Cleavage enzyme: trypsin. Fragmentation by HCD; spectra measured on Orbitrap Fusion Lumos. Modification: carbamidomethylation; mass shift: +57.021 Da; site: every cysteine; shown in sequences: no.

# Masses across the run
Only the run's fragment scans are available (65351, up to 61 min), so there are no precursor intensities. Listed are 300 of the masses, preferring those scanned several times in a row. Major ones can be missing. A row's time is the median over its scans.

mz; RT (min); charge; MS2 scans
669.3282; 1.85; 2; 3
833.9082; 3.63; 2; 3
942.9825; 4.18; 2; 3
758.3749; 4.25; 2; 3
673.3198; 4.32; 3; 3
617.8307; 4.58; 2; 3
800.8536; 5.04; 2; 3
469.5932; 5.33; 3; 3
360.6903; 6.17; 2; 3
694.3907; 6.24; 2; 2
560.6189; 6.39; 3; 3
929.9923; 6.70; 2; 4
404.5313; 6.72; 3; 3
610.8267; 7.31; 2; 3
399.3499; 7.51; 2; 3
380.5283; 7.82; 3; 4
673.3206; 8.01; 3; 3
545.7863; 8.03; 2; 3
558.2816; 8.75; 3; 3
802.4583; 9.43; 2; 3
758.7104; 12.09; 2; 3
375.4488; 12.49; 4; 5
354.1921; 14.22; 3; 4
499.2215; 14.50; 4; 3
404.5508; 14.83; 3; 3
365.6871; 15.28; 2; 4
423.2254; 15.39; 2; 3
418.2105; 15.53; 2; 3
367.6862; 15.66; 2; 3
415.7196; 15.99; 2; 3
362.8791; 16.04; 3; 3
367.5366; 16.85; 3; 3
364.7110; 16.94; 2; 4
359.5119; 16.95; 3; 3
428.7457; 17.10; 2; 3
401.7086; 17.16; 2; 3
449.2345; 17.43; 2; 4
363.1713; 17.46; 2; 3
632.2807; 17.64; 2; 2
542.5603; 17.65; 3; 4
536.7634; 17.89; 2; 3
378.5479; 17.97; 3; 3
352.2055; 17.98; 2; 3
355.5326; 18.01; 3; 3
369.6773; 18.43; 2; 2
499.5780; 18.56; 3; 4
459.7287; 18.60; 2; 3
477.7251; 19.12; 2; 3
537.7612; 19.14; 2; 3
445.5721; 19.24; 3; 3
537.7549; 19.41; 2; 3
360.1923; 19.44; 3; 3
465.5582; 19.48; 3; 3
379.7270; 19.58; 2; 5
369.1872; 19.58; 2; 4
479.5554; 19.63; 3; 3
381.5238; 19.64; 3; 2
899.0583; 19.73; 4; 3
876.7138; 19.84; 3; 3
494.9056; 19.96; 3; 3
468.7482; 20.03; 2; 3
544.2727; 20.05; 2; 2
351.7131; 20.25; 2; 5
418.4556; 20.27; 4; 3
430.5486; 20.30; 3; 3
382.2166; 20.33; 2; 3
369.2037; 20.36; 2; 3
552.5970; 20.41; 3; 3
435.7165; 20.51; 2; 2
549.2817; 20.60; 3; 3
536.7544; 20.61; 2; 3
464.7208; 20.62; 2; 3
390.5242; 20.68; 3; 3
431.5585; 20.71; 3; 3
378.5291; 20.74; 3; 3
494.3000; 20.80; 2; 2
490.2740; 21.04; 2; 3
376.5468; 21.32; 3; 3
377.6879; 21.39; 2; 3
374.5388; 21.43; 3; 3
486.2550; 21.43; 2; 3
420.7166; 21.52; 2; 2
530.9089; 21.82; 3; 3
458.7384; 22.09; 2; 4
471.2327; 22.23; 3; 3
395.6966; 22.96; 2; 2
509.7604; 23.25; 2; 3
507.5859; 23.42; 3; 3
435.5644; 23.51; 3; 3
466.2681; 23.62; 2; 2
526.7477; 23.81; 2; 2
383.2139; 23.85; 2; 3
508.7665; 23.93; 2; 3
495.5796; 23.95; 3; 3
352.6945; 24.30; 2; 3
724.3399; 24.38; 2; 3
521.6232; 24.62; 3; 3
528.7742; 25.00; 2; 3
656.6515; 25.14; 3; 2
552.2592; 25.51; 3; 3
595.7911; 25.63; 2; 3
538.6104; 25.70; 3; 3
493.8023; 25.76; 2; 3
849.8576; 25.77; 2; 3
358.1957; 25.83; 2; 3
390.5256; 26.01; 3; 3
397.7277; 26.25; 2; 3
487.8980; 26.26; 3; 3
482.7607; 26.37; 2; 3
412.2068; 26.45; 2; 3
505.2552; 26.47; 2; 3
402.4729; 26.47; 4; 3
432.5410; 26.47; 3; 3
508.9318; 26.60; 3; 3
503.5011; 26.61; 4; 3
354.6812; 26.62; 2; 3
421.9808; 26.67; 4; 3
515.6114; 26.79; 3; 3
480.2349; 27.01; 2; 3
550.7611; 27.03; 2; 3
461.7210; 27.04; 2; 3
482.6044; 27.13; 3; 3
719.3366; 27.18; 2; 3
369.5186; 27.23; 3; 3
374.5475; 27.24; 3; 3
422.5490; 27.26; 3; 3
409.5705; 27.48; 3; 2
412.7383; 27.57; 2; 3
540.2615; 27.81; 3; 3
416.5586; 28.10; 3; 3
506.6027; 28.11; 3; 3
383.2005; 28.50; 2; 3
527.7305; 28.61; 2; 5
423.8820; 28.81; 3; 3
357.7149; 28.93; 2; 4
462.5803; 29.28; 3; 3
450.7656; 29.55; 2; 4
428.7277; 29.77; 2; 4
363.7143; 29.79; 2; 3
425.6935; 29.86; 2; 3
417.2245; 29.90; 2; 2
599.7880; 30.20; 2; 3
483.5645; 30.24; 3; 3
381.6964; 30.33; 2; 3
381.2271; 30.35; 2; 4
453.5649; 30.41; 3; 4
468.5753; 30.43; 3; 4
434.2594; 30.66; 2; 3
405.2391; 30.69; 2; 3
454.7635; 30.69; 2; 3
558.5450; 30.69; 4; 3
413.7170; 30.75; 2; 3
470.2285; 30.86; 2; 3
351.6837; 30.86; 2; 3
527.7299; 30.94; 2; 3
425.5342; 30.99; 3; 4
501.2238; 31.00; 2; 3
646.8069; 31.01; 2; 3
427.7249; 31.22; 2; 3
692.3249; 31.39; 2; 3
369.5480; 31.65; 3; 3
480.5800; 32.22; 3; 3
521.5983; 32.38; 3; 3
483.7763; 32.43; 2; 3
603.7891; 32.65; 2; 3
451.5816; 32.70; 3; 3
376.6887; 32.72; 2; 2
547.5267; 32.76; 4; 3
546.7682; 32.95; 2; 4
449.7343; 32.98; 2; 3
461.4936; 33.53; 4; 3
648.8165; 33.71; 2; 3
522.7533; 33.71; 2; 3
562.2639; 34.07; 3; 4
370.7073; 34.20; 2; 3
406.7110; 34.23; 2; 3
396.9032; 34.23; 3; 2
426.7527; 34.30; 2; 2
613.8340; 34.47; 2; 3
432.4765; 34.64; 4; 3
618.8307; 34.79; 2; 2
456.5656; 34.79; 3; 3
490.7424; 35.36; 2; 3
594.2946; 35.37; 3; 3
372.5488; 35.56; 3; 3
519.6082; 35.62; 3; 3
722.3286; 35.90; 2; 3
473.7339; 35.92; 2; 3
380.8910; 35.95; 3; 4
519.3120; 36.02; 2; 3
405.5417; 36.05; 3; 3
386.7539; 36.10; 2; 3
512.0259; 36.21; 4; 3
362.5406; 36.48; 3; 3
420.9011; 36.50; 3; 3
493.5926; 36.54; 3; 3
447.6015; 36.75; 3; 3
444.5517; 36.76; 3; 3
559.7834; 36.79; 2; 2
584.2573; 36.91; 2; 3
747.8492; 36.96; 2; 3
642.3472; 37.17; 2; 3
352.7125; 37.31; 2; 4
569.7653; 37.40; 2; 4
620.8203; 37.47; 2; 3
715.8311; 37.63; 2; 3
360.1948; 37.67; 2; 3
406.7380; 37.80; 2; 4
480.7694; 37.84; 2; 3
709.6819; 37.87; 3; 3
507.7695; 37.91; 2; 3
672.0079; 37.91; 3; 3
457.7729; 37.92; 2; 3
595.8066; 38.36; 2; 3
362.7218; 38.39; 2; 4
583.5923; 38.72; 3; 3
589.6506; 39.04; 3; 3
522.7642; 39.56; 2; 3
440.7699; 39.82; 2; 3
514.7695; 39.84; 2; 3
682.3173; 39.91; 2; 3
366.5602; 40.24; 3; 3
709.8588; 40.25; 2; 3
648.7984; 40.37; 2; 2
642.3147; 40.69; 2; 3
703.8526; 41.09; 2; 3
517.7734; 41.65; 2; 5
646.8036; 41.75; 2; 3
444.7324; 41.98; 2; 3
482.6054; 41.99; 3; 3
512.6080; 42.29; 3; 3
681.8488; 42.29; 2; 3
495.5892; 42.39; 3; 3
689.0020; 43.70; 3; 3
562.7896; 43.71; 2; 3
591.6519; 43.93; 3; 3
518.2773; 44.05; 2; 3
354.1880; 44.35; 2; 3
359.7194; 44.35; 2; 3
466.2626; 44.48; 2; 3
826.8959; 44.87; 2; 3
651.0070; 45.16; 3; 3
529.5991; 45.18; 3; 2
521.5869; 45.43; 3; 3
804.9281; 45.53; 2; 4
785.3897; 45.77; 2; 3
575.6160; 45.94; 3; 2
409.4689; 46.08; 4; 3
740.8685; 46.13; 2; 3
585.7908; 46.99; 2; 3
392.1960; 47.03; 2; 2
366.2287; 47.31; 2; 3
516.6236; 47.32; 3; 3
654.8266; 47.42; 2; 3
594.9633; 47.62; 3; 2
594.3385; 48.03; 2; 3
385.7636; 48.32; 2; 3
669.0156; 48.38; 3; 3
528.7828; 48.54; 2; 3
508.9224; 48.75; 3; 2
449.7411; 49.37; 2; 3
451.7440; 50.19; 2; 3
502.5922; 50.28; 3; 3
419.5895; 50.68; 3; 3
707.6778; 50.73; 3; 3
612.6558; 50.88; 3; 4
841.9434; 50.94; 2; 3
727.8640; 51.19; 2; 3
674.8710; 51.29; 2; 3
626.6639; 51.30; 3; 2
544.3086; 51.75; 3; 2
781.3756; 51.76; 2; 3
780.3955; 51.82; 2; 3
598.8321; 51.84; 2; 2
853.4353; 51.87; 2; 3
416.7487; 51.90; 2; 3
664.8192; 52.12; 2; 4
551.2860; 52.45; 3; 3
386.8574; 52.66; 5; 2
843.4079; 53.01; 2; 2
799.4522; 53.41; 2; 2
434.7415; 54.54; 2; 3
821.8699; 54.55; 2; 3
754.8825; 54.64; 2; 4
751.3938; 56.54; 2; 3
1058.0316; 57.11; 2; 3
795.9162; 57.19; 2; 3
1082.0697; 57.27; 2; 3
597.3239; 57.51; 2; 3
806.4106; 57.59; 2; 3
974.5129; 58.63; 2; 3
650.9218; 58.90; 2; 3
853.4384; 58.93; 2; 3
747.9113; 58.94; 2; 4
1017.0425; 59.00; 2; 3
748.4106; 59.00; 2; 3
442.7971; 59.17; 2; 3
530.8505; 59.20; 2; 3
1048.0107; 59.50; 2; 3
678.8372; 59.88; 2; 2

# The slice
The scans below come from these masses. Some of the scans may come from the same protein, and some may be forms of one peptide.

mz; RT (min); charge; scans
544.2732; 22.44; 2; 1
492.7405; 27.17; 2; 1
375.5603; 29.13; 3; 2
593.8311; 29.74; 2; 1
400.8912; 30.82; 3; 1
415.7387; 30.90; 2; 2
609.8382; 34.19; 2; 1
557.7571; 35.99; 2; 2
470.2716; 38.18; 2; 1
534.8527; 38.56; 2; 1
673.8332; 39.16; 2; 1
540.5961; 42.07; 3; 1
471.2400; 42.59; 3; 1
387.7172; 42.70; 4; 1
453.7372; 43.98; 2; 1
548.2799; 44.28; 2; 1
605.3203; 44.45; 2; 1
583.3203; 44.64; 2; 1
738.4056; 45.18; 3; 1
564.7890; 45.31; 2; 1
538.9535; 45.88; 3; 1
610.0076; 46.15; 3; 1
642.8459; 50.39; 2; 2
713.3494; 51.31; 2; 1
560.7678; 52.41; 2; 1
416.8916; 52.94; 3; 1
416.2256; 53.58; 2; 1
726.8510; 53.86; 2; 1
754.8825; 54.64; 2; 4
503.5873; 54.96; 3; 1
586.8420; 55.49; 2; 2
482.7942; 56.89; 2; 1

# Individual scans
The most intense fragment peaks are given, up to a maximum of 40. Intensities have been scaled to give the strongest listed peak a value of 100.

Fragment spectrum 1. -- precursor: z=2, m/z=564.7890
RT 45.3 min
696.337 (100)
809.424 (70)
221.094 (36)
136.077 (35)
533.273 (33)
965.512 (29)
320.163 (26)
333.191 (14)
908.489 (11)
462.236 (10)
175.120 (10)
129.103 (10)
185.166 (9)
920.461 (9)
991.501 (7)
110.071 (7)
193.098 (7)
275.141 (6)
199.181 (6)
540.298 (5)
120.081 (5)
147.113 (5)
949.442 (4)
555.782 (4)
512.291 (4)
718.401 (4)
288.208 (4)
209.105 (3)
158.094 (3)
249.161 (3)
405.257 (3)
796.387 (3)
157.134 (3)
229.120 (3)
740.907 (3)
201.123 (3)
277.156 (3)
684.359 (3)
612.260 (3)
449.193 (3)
Matches:
* YGVIYAEGTR, probability 0.90
Peak identities:
imm Y: 136.077
y1-NH3: 158.094
y1: 175.120
a2: 193.098
b2: 221.094
int. IY-CO: 249.161
int. IY: 277.156
b3: 320.163
y3: 333.191
y4: 462.236
y5: 533.273
prec-H2O++: 555.782
y6: 696.337
b7: 796.387
y7: 809.424
y8: 908.489
y9: 965.512

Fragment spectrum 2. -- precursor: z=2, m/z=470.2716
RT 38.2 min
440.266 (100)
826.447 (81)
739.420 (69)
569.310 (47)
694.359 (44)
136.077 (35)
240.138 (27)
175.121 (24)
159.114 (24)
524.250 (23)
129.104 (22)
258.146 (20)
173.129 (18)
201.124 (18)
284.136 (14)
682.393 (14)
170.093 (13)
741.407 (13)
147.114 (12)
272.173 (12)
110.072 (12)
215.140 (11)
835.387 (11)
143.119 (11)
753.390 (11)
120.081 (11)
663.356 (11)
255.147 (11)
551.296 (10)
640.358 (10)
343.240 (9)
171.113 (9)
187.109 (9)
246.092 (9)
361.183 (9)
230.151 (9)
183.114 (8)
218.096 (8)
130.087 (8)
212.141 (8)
Matches:
* LSGIEPAPR, probability 0.99
Peak identities:
int. GI-CO: 143.119
int. GI: 171.113
a2: 173.129
y1: 175.121
b2-H2O: 183.114
b2: 201.124
a3: 230.151
b3-H2O: 240.138
y2-NH3: 255.147
b3: 258.146
y2: 272.173
y4: 440.266
y5-H2O: 551.296
y5: 569.310
y6: 682.393
y7: 739.420
y8: 826.447

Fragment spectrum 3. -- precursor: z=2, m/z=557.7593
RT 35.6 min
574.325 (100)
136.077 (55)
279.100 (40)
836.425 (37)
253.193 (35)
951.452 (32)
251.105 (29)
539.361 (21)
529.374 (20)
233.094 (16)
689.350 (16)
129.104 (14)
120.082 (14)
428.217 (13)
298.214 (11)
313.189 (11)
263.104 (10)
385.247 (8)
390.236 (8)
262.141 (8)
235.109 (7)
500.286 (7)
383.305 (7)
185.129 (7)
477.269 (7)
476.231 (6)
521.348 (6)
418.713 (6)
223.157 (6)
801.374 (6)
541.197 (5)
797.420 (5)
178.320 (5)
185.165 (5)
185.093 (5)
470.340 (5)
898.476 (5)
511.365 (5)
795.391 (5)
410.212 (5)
Matches:
* YDFDPSKDK, probability 0.99
Peak identities:
imm F: 120.082
y1-H2O: 129.104
imm Y: 136.077
int. PS: 185.093
int. DF-CO: 235.109
a2: 251.105
y2: 262.141
int. DF: 263.104
b2: 279.100
int. PSK: 313.189
y3: 390.236
y7++: 418.713
int. DPSK: 428.217
y8++: 476.231
y4: 477.269
b4: 541.197
y5: 574.325
y6: 689.350
y7: 836.425
y8: 951.452

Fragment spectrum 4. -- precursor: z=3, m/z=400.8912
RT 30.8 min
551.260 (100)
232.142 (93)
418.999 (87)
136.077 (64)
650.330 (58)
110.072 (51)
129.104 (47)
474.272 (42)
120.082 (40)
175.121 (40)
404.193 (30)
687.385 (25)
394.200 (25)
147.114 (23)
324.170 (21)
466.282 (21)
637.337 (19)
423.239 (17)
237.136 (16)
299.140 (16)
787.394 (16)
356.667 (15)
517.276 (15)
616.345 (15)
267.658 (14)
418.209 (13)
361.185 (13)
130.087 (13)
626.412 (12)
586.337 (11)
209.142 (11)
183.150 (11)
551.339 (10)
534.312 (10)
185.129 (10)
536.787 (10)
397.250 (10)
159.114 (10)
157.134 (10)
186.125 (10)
Matches:
* KVSVHVFGDGR, probability 0.99
Peak identities:
imm H: 110.072
imm F: 120.082
y1: 175.121
int. VH-CO: 209.142
y2: 232.142
int. VH: 237.136
b5-NH3++: 267.658
int. SVH: 324.170
y7++: 394.200
b4-NH3: 397.250
y4: 404.193
int. VSVH: 423.239
b5-NH3: 534.312
y10++: 536.787
y5: 551.260
b5: 551.339
y6: 650.330
y7: 787.394

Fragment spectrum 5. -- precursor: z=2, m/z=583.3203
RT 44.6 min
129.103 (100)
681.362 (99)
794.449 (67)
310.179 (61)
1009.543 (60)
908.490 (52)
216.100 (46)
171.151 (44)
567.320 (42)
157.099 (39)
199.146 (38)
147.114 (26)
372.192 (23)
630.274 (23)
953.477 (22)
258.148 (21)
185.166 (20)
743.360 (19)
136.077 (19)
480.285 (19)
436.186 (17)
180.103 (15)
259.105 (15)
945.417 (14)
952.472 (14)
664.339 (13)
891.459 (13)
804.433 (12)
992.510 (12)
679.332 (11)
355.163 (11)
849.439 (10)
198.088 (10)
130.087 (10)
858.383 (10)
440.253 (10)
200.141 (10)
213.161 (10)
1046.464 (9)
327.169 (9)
Matches:
* GVTNINSGIYK, probability 0.99
Peak identities:
a2: 129.103
y1-NH3: 130.087
imm Y: 136.077
y1: 147.114
b2: 157.099
int. TN-H2O: 198.088
int. TN: 216.100
b3: 258.148
int. NSG: 259.105
y2: 310.179
b4-NH3: 355.163
b4: 372.192
y4: 480.285
y5: 567.320
y6-NH3: 664.339
y6: 681.362
y7: 794.449
y8-NH3: 891.459
y8: 908.490
y9-NH3: 992.510
y9: 1009.543
Likely co-fragmented peptide: VVVLM[Oxidation]GSTSDLGHCEK, charge 3, m/z 583.29; its peaks: b2 199.146, y5 630.274, y6 743.360, y7 858.383, y8 945.417, y9 1046.464

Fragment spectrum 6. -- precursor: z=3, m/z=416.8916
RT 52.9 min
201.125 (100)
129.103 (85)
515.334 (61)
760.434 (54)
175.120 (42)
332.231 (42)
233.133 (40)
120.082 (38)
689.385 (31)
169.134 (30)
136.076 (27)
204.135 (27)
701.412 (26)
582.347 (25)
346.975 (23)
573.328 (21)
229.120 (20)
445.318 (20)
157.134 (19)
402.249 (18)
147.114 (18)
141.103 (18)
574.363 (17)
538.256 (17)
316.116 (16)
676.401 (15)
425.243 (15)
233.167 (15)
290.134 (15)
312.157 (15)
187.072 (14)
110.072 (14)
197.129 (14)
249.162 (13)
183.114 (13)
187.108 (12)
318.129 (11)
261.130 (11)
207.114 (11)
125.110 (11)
Matches:
* M[Oxidation]LDIADELKGK, probability 0.99
Peak identities:
y1-H2O: 129.103
y1: 147.114
y2-NH3: 187.108
b2-CH4SO: 197.129
y2: 204.135
a2: 233.133
b2: 261.130
b3-CH4SO: 312.157
int. ADE: 316.116
y3: 332.231
b4-CH4SO: 425.243
y4: 445.318
y5: 574.363
y6: 689.385
y7: 760.434

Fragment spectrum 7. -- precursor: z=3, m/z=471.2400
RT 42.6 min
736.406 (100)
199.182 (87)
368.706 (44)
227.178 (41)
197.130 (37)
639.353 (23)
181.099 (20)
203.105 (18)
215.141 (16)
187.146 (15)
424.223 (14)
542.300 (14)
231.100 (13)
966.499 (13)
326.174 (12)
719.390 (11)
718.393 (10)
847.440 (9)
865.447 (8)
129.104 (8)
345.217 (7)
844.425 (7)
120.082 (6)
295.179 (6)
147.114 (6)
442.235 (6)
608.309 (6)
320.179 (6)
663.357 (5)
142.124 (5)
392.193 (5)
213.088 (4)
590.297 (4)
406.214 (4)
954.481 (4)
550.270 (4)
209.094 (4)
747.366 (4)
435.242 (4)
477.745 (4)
Matches:
* EITNSGFLDCKK, probability 0.85
* something unlisted, probability 0.15
Peak identities:
imm F: 120.082
y1-H2O: 129.104
y1: 147.114
a2: 215.141
b3-H2O: 326.174
y3: 435.242
y8++: 477.745
y4: 550.270
y5: 663.357
b8-H2O: 844.425
y8: 954.481

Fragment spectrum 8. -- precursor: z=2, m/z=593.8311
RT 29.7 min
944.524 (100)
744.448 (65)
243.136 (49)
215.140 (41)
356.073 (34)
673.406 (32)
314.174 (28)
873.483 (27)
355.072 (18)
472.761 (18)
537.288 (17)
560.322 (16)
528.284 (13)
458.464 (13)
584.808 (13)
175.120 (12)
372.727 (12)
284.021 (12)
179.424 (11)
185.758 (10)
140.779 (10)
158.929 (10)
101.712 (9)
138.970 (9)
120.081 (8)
Matches:
* LEAEALEQKR, probability 0.99
Peak identities:
y1: 175.120
a2: 215.140
b2: 243.136
b3: 314.174
y6++: 372.727
y8++: 472.761
y9-H2O++: 528.284
y9++: 537.288
y4: 560.322
y5: 673.406
y6: 744.448
y7: 873.483
y8: 944.524

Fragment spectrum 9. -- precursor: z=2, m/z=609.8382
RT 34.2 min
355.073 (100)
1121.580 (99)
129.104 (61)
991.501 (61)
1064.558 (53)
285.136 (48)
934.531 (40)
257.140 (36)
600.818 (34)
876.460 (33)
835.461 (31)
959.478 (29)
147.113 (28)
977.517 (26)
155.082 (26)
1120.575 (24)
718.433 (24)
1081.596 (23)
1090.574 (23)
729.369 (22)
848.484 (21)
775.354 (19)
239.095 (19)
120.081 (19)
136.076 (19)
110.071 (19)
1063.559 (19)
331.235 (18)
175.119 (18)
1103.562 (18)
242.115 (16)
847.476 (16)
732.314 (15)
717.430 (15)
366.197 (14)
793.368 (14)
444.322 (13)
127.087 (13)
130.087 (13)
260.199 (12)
Matches:
* KVDSTEDIAIK, probability 0.99
Peak identities:
y1-H2O: 129.104
y1-NH3: 130.087
y1: 147.113
b5-H2O++: 257.140
y2: 260.199
y3: 331.235
y4: 444.322
b7: 775.354
y8: 876.460
b9: 959.478
y9: 991.501
y10: 1090.574

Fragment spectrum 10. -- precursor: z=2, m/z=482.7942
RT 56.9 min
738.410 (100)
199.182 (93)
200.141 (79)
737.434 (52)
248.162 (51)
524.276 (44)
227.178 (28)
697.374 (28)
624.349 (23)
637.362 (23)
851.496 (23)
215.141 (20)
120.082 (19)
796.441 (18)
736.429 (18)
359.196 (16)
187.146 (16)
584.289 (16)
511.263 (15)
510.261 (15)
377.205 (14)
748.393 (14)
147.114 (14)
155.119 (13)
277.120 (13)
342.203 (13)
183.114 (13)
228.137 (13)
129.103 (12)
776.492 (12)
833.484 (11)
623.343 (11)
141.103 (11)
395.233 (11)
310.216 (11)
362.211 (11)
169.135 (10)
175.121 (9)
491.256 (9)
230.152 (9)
Matches:
* LLTLFETK, probability 0.99
Peak identities:
imm F: 120.082
y1-H2O: 129.103
y1: 147.114
int. LT-CO: 187.146
a2: 199.182
int. LT: 215.141
b2: 227.178
y2-H2O: 230.152
y2: 248.162
int. FE: 277.120
b3-H2O: 310.216
y3-H2O: 359.196
int. TLF: 362.211
y3: 377.205
int. TLFE: 491.256
y4: 524.276
y5: 637.362
y6: 738.410
y7-H2O: 833.484
y7: 851.496

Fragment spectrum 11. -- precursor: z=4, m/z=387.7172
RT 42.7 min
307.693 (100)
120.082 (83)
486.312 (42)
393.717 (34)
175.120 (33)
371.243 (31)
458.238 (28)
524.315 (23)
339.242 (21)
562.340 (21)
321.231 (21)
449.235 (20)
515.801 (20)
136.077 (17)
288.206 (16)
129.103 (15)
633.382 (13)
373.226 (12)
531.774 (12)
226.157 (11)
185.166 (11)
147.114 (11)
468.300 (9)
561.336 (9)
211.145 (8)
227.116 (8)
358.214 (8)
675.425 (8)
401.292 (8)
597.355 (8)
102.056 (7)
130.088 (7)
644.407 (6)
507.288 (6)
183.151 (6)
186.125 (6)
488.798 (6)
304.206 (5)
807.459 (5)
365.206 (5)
Matches:
* KPIFFEGDSRPVR, probability 0.99
Peak identities:
imm E: 102.056
imm F: 120.082
y1: 175.120
int. PI-CO: 183.151
y3++: 186.125
int. PI: 211.145
b2: 226.157
y5++: 307.693
b3-H2O: 321.231
b3: 339.242
int. PIF: 358.214
y6++: 365.206
y3: 371.243
y7++: 393.717
y8-H2O++: 449.235
y8++: 458.238
b4-H2O: 468.300
b4: 486.312
y9++: 531.774
y5-NH3: 597.355
b5: 633.382

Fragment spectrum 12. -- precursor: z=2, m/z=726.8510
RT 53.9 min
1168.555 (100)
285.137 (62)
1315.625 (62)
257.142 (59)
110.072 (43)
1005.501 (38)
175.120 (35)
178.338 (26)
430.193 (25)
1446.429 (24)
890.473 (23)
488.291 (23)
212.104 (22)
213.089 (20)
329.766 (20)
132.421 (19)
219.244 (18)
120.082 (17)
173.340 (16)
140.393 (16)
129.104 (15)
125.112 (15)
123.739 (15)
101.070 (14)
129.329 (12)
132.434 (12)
Matches:
* HFYDSSLDVVDR, probability 0.99
Peak identities:
imm H: 110.072
imm F: 120.082
y1: 175.120
a2: 257.142
b2: 285.137
b3-H2O: 430.193
y4: 488.291
y9: 1005.501
y10: 1168.555
y11: 1315.625

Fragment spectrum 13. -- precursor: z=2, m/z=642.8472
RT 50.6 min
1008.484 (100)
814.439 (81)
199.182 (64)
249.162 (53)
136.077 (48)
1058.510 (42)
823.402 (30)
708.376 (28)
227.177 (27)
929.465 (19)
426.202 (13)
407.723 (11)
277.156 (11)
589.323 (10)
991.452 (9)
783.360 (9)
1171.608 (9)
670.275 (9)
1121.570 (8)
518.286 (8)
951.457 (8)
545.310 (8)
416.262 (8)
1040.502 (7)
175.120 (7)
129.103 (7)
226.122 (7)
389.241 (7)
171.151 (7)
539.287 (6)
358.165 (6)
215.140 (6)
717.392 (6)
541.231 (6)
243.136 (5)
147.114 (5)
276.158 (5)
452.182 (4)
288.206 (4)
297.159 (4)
Matches:
* LLEDPQAEIEK, probability 0.90
Peak identities:
y1-H2O: 129.103
y1: 147.114
a2: 199.182
int. LE-CO: 215.140
int. PQ: 226.122
b2: 227.177
int. LE: 243.136
y2: 276.158
int. PQA: 297.159
int. LED: 358.165
y3: 389.241
y7++: 407.723
int. PQAE: 426.202
y4: 518.286
int. PQAEI: 539.287
y5: 589.323
y7: 814.439
y8: 929.465
y9-H2O: 1040.502
y9: 1058.510
Likely co-fragmented peptide: YLGQDYEQLR, charge 2, m/z 642.82; its peaks: y1 175.120, b2 277.156, y2 288.206, y4 545.310, y5 708.376, y6 823.402, y7 951.457, y8 1008.484, y9 1121.570

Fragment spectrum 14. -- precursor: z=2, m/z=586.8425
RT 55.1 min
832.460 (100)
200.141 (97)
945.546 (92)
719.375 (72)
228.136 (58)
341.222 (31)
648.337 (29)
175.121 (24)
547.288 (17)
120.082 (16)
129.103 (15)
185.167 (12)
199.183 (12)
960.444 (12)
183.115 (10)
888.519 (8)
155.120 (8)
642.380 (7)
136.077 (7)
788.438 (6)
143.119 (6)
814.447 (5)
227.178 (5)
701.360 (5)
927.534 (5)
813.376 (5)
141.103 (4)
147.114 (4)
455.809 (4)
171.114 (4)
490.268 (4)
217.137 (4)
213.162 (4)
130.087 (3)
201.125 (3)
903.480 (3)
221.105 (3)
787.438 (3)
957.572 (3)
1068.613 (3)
Matches:
* NIIIATGSLDR, probability 0.99
Peak identities:
y1: 175.121
int. SL-H2O: 183.115
int. II-CO: 199.183
a2: 200.141
int. SL: 201.125
int. II: 227.178
b2: 228.136
b3: 341.222
y4: 490.268
y5: 547.288
y6: 648.337
y7-H2O: 701.360
y7: 719.375
y8-H2O: 814.447
y8: 832.460
y9-H2O: 927.534
y9: 945.546

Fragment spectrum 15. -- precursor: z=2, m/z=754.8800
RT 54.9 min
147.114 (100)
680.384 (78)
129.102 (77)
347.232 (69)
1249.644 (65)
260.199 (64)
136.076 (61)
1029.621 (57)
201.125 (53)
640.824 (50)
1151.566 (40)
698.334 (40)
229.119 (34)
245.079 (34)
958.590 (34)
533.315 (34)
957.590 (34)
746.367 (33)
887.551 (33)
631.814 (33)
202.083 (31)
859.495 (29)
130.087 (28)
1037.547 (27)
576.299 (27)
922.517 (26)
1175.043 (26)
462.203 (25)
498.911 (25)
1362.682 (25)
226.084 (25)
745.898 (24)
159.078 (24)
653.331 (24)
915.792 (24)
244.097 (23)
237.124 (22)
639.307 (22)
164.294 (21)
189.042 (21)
Matches:
* LDENDNKFWSLK, probability 0.99
Peak identities:
y1-H2O: 129.102
y1-NH3: 130.087
y1: 147.114
a2: 201.125
int. EN-H2O: 226.084
b2: 229.119
int. EN: 244.097
int. DE: 245.079
y2: 260.199
y3: 347.232
y4: 533.315
y9++: 576.299
y10-H2O++: 631.814
y10++: 640.824
y5: 680.384
y11++: 698.334
prec-NH3++: 746.367
y7: 922.517
y8: 1037.547
y9: 1151.566

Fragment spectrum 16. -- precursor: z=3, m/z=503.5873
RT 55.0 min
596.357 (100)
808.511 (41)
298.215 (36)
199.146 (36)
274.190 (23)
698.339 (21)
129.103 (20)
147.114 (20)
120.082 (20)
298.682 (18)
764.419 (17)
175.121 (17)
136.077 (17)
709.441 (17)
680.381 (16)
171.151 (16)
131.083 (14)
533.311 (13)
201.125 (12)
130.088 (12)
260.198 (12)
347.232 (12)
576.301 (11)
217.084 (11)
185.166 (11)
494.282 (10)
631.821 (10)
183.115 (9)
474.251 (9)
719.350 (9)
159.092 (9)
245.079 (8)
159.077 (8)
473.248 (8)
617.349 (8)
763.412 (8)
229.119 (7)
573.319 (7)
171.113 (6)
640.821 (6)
The same neutral mass as scan 15, at another charge and at about the same time. Shared peaks include scan 15's y1, y2, y3, y4, y5, y9++, y10++ and y11++.
Matches:
* LDENDNKFWSLK, probability 0.99
Peak identities:
imm F: 120.082
y1-H2O: 129.103
y1-NH3: 130.088
y1: 147.114
imm W: 159.092
a2: 201.125
b2: 229.119
y2: 260.198
y3: 347.232
y4: 533.311
y9++: 576.301
y10-H2O++: 631.821
y10++: 640.821
y5: 680.381
y11++: 698.339

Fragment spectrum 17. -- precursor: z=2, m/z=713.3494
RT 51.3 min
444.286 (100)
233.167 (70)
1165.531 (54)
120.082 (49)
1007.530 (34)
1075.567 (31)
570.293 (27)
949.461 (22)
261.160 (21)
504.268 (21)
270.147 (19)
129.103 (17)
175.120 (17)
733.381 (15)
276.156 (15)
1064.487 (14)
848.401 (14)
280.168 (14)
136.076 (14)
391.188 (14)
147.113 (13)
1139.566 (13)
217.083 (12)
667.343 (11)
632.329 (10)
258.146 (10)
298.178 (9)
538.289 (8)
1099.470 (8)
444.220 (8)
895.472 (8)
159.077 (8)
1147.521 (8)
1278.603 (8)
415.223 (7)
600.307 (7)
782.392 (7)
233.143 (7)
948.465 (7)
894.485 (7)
Matches:
* FLTDTDTQLDEK, probability 0.99
Peak identities:
imm F: 120.082
y1-H2O: 129.103
y1: 147.113
int. TD: 217.083
a2: 233.167
y2-H2O: 258.146
b2: 261.160
y2: 276.156
y3: 391.188
y4: 504.268
y5: 632.329
y6: 733.381
y7: 848.401
y8: 949.461
y9: 1064.487
y10-H2O: 1147.521
y10: 1165.531
y11: 1278.603

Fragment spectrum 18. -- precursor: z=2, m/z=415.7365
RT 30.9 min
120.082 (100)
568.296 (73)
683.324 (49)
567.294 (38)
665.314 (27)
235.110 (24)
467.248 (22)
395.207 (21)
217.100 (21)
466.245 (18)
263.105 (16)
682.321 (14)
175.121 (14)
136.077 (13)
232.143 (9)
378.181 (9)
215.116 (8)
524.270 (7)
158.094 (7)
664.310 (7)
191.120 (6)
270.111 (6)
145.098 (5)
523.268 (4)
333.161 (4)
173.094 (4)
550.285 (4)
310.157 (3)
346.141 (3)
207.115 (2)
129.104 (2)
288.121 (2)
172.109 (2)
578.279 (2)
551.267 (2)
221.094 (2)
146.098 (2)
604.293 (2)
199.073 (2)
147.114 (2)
Matches:
* LLVDENK, probability 0.90
Peak identities:
y1-H2O: 129.104
y1: 147.114
y5: 604.293

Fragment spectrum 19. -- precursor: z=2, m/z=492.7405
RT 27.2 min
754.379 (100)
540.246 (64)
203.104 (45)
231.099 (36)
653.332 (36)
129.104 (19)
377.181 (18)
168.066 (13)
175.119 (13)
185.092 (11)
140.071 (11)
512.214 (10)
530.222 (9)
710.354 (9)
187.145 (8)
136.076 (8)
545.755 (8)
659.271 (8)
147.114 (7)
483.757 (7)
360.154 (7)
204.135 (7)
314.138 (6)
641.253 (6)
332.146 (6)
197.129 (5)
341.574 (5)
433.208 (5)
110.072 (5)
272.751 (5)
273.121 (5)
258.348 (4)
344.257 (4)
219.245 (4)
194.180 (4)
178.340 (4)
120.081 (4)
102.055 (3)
Matches:
* TETLYSDR, probability 0.99
Peak identities:
imm E: 102.055
imm Y: 136.076
y1: 175.119
a2: 203.104
b2: 231.099
y2-NH3: 273.121
b3-H2O: 314.138
b3: 332.146
y3-NH3: 360.154
y3: 377.181
y7-H2O++: 433.208
y4: 540.246
y5: 653.332
y6: 754.379

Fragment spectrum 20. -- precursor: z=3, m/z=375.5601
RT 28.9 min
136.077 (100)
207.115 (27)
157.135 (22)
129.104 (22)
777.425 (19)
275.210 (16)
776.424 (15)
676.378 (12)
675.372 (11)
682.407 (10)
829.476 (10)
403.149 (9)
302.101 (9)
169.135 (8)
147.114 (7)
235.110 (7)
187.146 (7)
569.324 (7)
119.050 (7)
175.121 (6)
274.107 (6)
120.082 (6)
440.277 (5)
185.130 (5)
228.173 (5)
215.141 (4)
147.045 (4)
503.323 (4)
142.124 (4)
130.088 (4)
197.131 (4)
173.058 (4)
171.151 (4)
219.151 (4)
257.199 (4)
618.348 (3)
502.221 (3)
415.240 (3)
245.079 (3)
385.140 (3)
Matches:
* PVVFLEHKR, probability 0.90
Peak identities:
imm F: 120.082
a2: 169.135
y1: 175.121
b2: 197.131
y6++: 415.240
y3: 440.277
y4: 569.324
y5: 682.407
y6: 829.476

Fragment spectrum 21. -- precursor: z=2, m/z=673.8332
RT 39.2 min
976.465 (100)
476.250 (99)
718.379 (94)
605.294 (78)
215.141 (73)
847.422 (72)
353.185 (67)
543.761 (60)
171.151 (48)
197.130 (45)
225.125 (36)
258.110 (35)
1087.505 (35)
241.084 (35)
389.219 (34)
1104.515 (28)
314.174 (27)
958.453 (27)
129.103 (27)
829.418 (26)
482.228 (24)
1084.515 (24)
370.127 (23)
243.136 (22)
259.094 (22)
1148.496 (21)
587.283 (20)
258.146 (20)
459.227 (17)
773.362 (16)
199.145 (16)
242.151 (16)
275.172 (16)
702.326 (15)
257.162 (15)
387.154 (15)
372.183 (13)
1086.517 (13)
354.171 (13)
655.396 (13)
Matches:
* ELQEELESNQK, probability 0.99
Peak identities:
y1-H2O: 129.103
a2: 215.141
b2-H2O: 225.125
int. EE-H2O: 241.084
int. LQ: 242.151
b2: 243.136
y2-H2O: 257.162
int. QE: 258.110
y2-NH3: 258.146
int. EE: 259.094
y2: 275.172
b3-H2O: 353.185
b3-NH3: 354.171
int. QEE: 387.154
y3: 389.219
y4-NH3: 459.227
y4: 476.250
b4-H2O: 482.228
y9-H2O++: 543.761
y5-H2O: 587.283
y5: 605.294
y6: 718.379
y7-H2O: 829.418
y7: 847.422
b8: 958.453
y8: 976.465
y9-H2O: 1086.517
y9-NH3: 1087.505

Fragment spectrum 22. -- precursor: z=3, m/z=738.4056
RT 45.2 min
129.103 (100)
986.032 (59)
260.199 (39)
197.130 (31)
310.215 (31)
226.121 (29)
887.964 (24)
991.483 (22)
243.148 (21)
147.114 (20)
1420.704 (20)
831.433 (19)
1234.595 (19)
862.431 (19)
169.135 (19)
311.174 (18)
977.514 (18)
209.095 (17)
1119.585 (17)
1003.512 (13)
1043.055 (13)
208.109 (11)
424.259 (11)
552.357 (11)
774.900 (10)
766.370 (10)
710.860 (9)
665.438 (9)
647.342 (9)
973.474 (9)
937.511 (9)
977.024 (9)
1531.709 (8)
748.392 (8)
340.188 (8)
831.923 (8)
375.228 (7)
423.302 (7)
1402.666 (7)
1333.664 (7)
Matches:
* KNPVLLQSVDKENTNASDLK, probability 0.99
Peak identities:
y1-H2O: 129.103
y1: 147.114
int. PV-CO: 169.135
int. PV: 197.130
b2-NH3: 226.121
b2: 243.148
y2: 260.199
int. PVL: 310.215
int. NPV: 311.174
y3: 375.228
int. PVLL: 423.302
int. NPVL: 424.259
b5: 552.357
y6: 647.342
b6: 665.438
y13++: 710.860
y7: 748.392
y14-NH3++: 766.370
y14++: 774.900
y15++: 831.433
y8: 862.431
y16++: 887.964
y17++: 937.511
y9-H2O: 973.474
y18-H2O++: 977.024
b18++: 977.514
y18++: 986.032
y9: 991.483
y19++: 1043.055
y10: 1119.585
y11: 1234.595
y12: 1333.664
y13-H2O: 1402.666
y13: 1420.704
y14-NH3: 1531.709

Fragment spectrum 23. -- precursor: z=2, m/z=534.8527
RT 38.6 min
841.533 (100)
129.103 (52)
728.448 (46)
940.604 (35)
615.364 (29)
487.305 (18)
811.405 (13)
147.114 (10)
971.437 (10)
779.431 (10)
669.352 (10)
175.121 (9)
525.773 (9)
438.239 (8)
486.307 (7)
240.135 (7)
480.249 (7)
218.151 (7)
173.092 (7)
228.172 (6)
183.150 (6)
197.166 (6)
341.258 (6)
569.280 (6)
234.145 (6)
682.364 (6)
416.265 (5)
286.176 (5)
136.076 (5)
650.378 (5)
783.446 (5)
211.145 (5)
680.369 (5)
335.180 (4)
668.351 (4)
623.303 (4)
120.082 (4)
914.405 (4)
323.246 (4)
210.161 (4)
Matches:
* KVILQAQIR, probability 0.99
Peak identities:
y1: 175.121
b2-H2O: 210.161
b2-NH3: 211.145
b2: 228.172
b3-H2O: 323.246
b3: 341.258
y3: 416.265
y4: 487.305
y5: 615.364
y6: 728.448
y7: 841.533
y8: 940.604

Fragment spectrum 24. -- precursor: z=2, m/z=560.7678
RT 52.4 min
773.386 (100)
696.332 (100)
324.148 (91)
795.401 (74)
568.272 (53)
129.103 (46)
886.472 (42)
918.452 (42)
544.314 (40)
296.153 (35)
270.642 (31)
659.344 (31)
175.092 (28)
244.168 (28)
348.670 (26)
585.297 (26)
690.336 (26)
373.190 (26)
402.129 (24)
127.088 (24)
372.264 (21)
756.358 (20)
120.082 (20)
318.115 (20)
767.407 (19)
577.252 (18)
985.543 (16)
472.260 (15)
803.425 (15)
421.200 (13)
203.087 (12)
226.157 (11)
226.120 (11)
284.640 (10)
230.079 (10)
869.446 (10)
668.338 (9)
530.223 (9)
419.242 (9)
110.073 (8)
Matches:
* AMDLLDEEGK, probability 0.90
Peak identities:
y1-H2O: 129.103
a2: 175.092
b2: 203.087
b3: 318.115
y5: 577.252
y6: 690.336
y7: 803.425
y8: 918.452

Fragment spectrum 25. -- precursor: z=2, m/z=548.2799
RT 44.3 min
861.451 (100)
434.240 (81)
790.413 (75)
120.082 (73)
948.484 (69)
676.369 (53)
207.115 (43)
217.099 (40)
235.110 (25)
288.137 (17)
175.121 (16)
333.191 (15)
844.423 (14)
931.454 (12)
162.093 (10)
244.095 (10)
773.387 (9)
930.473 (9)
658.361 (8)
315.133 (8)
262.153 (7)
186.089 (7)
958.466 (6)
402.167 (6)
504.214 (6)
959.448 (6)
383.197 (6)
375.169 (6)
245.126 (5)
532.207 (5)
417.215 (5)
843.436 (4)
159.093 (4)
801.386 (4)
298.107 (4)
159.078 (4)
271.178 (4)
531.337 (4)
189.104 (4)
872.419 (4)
Matches:
* FSANEITASR, probability 0.99
Peak identities:
imm F: 120.082
int. SA: 159.078
y1: 175.121
int. AN: 186.089
a2: 207.115
b2-H2O: 217.099
b2: 235.110
int. NE: 244.095
y2-NH3: 245.126
y2: 262.153
b3-H2O: 288.137
int. ANE: 315.133
y3: 333.191
int. SANE: 402.167
y4-NH3: 417.215
y4: 434.240
b5-NH3: 532.207
y6-H2O: 658.361
y6: 676.369
y7-NH3: 773.387
y7: 790.413
y8-H2O: 843.436
y8-NH3: 844.423
y8: 861.451
y9-H2O: 930.473
y9-NH3: 931.454
y9: 948.484

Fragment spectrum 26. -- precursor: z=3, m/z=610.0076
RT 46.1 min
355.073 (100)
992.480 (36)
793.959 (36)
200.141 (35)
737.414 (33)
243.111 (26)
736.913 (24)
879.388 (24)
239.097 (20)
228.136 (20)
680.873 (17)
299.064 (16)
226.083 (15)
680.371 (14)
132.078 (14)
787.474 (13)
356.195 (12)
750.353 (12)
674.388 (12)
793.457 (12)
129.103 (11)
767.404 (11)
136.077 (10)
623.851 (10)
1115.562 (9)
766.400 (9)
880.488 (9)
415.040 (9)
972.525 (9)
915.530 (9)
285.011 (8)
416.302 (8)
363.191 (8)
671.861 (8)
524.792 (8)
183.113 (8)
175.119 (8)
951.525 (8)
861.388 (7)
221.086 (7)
Matches:
* NQILNSENKLQ[Deamidated]ELRK, probability 0.85
* something unlisted, probability 0.15
Peak identities:
y1-H2O: 129.103
y3-NH3++: 200.141
b2-NH3: 226.083
b2: 243.111
b3: 356.195
y3: 416.302
y11-NH3++: 671.861
y5: 674.388
y11++: 680.371
y11++ isotope: 680.873
y12++: 736.913
y12++ isotope: 737.414
y6: 787.474
y13++: 793.457

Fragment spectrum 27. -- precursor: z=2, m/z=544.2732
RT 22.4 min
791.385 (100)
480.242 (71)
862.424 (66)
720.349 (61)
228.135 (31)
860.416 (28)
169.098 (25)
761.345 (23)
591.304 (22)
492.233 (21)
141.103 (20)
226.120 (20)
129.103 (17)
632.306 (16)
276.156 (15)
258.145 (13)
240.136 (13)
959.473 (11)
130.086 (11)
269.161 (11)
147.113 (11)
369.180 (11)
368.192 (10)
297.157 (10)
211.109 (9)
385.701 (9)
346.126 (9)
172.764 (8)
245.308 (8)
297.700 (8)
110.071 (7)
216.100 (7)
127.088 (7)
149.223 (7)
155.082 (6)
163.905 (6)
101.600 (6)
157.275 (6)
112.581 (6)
Matches:
* AGPAAEVSEEK, probability 0.99
Peak identities:
int. GP-CO: 127.088
y1-H2O: 129.103
y1-NH3: 130.086
int. PA-CO: 141.103
y1: 147.113
int. GP: 155.082
int. PA: 169.098
b3: 226.120
int. PAA: 240.136
y2-H2O: 258.145
a4: 269.161
y2: 276.156
b4: 297.157
int. SEE: 346.126
b5: 368.192
int. PAAE: 369.180
y9++: 480.242
y4: 492.233
y5: 591.304
y6: 720.349
y7: 791.385
y8: 862.424
y9: 959.473

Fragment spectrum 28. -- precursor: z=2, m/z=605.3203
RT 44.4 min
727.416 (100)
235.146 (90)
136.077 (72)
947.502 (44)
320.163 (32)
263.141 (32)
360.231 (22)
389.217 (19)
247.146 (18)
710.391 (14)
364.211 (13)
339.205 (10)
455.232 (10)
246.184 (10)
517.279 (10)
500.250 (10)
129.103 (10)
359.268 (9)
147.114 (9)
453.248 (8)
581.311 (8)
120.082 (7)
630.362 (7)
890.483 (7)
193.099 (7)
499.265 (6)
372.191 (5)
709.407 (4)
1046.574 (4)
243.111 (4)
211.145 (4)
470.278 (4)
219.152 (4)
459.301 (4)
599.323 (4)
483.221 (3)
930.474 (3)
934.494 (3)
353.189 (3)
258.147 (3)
Matches:
* YVGYPLQNQK, probability 0.99
Peak identities:
y1-H2O: 129.103
imm Y: 136.077
y1: 147.114
int. PL: 211.145
a2: 235.146
int. QN: 243.111
y2-NH3: 258.147
b2: 263.141
b3: 320.163
int. PLQ: 339.205
y6++: 364.211
y3-NH3: 372.191
y3: 389.217
int. PLQN: 453.248
y4-H2O: 499.265
y4-NH3: 500.250
y4: 517.279
int. PLQNQ: 581.311
y5: 630.362
y6-NH3: 710.391
y6: 727.416
y7: 890.483
y8-NH3: 930.474
y8: 947.502
y9: 1046.574

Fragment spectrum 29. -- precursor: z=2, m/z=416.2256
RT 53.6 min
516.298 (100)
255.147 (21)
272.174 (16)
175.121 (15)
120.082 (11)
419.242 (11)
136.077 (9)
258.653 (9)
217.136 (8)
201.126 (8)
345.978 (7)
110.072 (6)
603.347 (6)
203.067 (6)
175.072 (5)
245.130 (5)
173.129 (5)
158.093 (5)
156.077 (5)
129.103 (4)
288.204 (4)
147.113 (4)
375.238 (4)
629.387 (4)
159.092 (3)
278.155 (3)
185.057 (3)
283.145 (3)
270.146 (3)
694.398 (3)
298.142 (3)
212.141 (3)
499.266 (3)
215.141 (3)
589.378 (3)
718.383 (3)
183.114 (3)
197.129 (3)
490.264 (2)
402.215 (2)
Matches:
* DSIPFPR, probability 0.99
Peak identities:
imm F: 120.082
y1-NH3: 158.093
int. SI-CO: 173.129
a2: 175.072
y1: 175.121
int. SI-H2O: 183.114
b2-H2O: 185.057
int. SI: 201.126
b2: 203.067
int. PF-CO: 217.136
int. PF: 245.130
y2-NH3: 255.147
y4++: 258.653
y2: 272.174
b3-H2O: 298.142
y3-NH3: 402.215
y3: 419.242
y4-NH3: 499.266
y4: 516.298
y5: 629.387

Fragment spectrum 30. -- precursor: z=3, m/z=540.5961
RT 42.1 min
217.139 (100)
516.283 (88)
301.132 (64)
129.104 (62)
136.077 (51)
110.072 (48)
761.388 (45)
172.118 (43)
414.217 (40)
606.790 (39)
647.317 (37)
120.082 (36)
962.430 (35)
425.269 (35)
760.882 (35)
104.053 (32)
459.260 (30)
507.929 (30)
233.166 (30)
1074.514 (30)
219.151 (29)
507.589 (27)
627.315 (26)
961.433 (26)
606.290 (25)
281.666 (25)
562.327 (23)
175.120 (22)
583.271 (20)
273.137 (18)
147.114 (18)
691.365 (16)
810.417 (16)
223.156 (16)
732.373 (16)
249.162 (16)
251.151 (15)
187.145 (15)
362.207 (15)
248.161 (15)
Matches:
* MIYHIDDSQGPNTK picked at isotope +1, probability 0.99
Peak identities:
imm M: 104.053
imm H: 110.072
y1-H2O: 129.104
imm Y: 136.077
y1: 147.114
a2: 217.139
y2: 248.161
b4++: 273.137
y3: 362.207
int. IYH: 414.217
y4: 459.260
y5: 516.283
y11++: 606.290
y11++ isotope: 606.790
y6-NH3: 627.315
y9: 961.433
y9 isotope: 962.430
y10: 1074.514

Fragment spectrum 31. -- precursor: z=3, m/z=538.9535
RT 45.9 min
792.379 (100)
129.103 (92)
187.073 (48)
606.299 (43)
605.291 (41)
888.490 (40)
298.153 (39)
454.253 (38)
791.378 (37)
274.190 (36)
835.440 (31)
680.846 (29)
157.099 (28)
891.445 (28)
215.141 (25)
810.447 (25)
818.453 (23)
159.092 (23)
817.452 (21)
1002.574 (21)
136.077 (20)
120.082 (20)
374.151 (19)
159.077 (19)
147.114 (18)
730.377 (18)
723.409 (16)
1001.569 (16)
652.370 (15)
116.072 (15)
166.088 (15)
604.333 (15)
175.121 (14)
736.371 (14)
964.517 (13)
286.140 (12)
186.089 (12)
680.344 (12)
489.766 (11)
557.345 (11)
Matches:
* GVVGDGELANVEEAKK, probability 0.90
Peak identities:
a2: 129.103
y1: 147.114
b2: 157.099
y5: 604.333
y13++: 680.344
y7: 817.452
y8: 888.490
y9: 1001.569

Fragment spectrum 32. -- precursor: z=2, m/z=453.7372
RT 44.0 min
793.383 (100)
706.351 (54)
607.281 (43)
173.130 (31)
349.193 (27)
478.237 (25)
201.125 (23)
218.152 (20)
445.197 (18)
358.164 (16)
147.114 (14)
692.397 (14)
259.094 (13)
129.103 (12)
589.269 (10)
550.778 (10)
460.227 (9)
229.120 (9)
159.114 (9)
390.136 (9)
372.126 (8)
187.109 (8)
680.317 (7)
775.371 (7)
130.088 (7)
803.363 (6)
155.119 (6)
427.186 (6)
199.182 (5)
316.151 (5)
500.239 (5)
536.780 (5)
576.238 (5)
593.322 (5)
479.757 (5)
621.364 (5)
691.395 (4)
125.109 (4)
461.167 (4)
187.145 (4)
Matches:
* LSVEEMAK, probability 0.99
Peak identities:
y1-H2O: 129.103
y1-NH3: 130.088
y1: 147.114
int. SV-CO: 159.114
a2: 173.130
int. SV: 187.109
b2: 201.125
y2: 218.152
int. VE: 229.120
int. EE: 259.094
int. SVE: 316.151
y3: 349.193
int. VEE: 358.164
int. EEM-H2O: 372.126
int. EEM: 390.136
int. SVEE: 445.197
y4-H2O: 460.227
y4: 478.237
y5-H2O: 589.269
y5: 607.281
y6: 706.351
y7-H2O: 775.371
y7: 793.383

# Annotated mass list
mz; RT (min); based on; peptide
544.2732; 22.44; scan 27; AGPAAEVSEEK
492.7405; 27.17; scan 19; TETLYSDR
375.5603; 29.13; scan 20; PVVFLEHKR
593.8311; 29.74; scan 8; LEAEALEQKR
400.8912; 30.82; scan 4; KVSVHVFGDGR
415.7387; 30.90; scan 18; LLVDENK
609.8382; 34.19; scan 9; KVDSTEDIAIK
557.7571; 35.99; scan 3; YDFDPSKDK
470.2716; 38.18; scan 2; LSGIEPAPR
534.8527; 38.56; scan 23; KVILQAQIR
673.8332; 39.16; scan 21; ELQEELESNQK
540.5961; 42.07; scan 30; MIYHIDDSQGPNTK picked at isotope +1
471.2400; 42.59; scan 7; EITNSGFLDCKK
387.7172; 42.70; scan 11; KPIFFEGDSRPVR
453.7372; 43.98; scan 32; LSVEEMAK
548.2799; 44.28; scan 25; FSANEITASR
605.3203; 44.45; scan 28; YVGYPLQNQK
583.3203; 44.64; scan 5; GVTNINSGIYK
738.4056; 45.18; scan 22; KNPVLLQSVDKENTNASDLK
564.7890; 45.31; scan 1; YGVIYAEGTR
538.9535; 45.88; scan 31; GVVGDGELANVEEAKK
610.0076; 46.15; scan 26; NQILNSENKLQ[Deamidated]ELRK
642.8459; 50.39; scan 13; LLEDPQAEIEK
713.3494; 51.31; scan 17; FLTDTDTQLDEK
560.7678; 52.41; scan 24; AMDLLDEEGK
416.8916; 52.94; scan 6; M[Oxidation]LDIADELKGK
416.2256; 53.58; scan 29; DSIPFPR
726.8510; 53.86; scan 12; HFYDSSLDVVDR
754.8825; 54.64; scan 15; LDENDNKFWSLK
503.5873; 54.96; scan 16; LDENDNKFWSLK
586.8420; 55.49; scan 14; NIIIATGSLDR
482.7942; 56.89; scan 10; LLTLFETK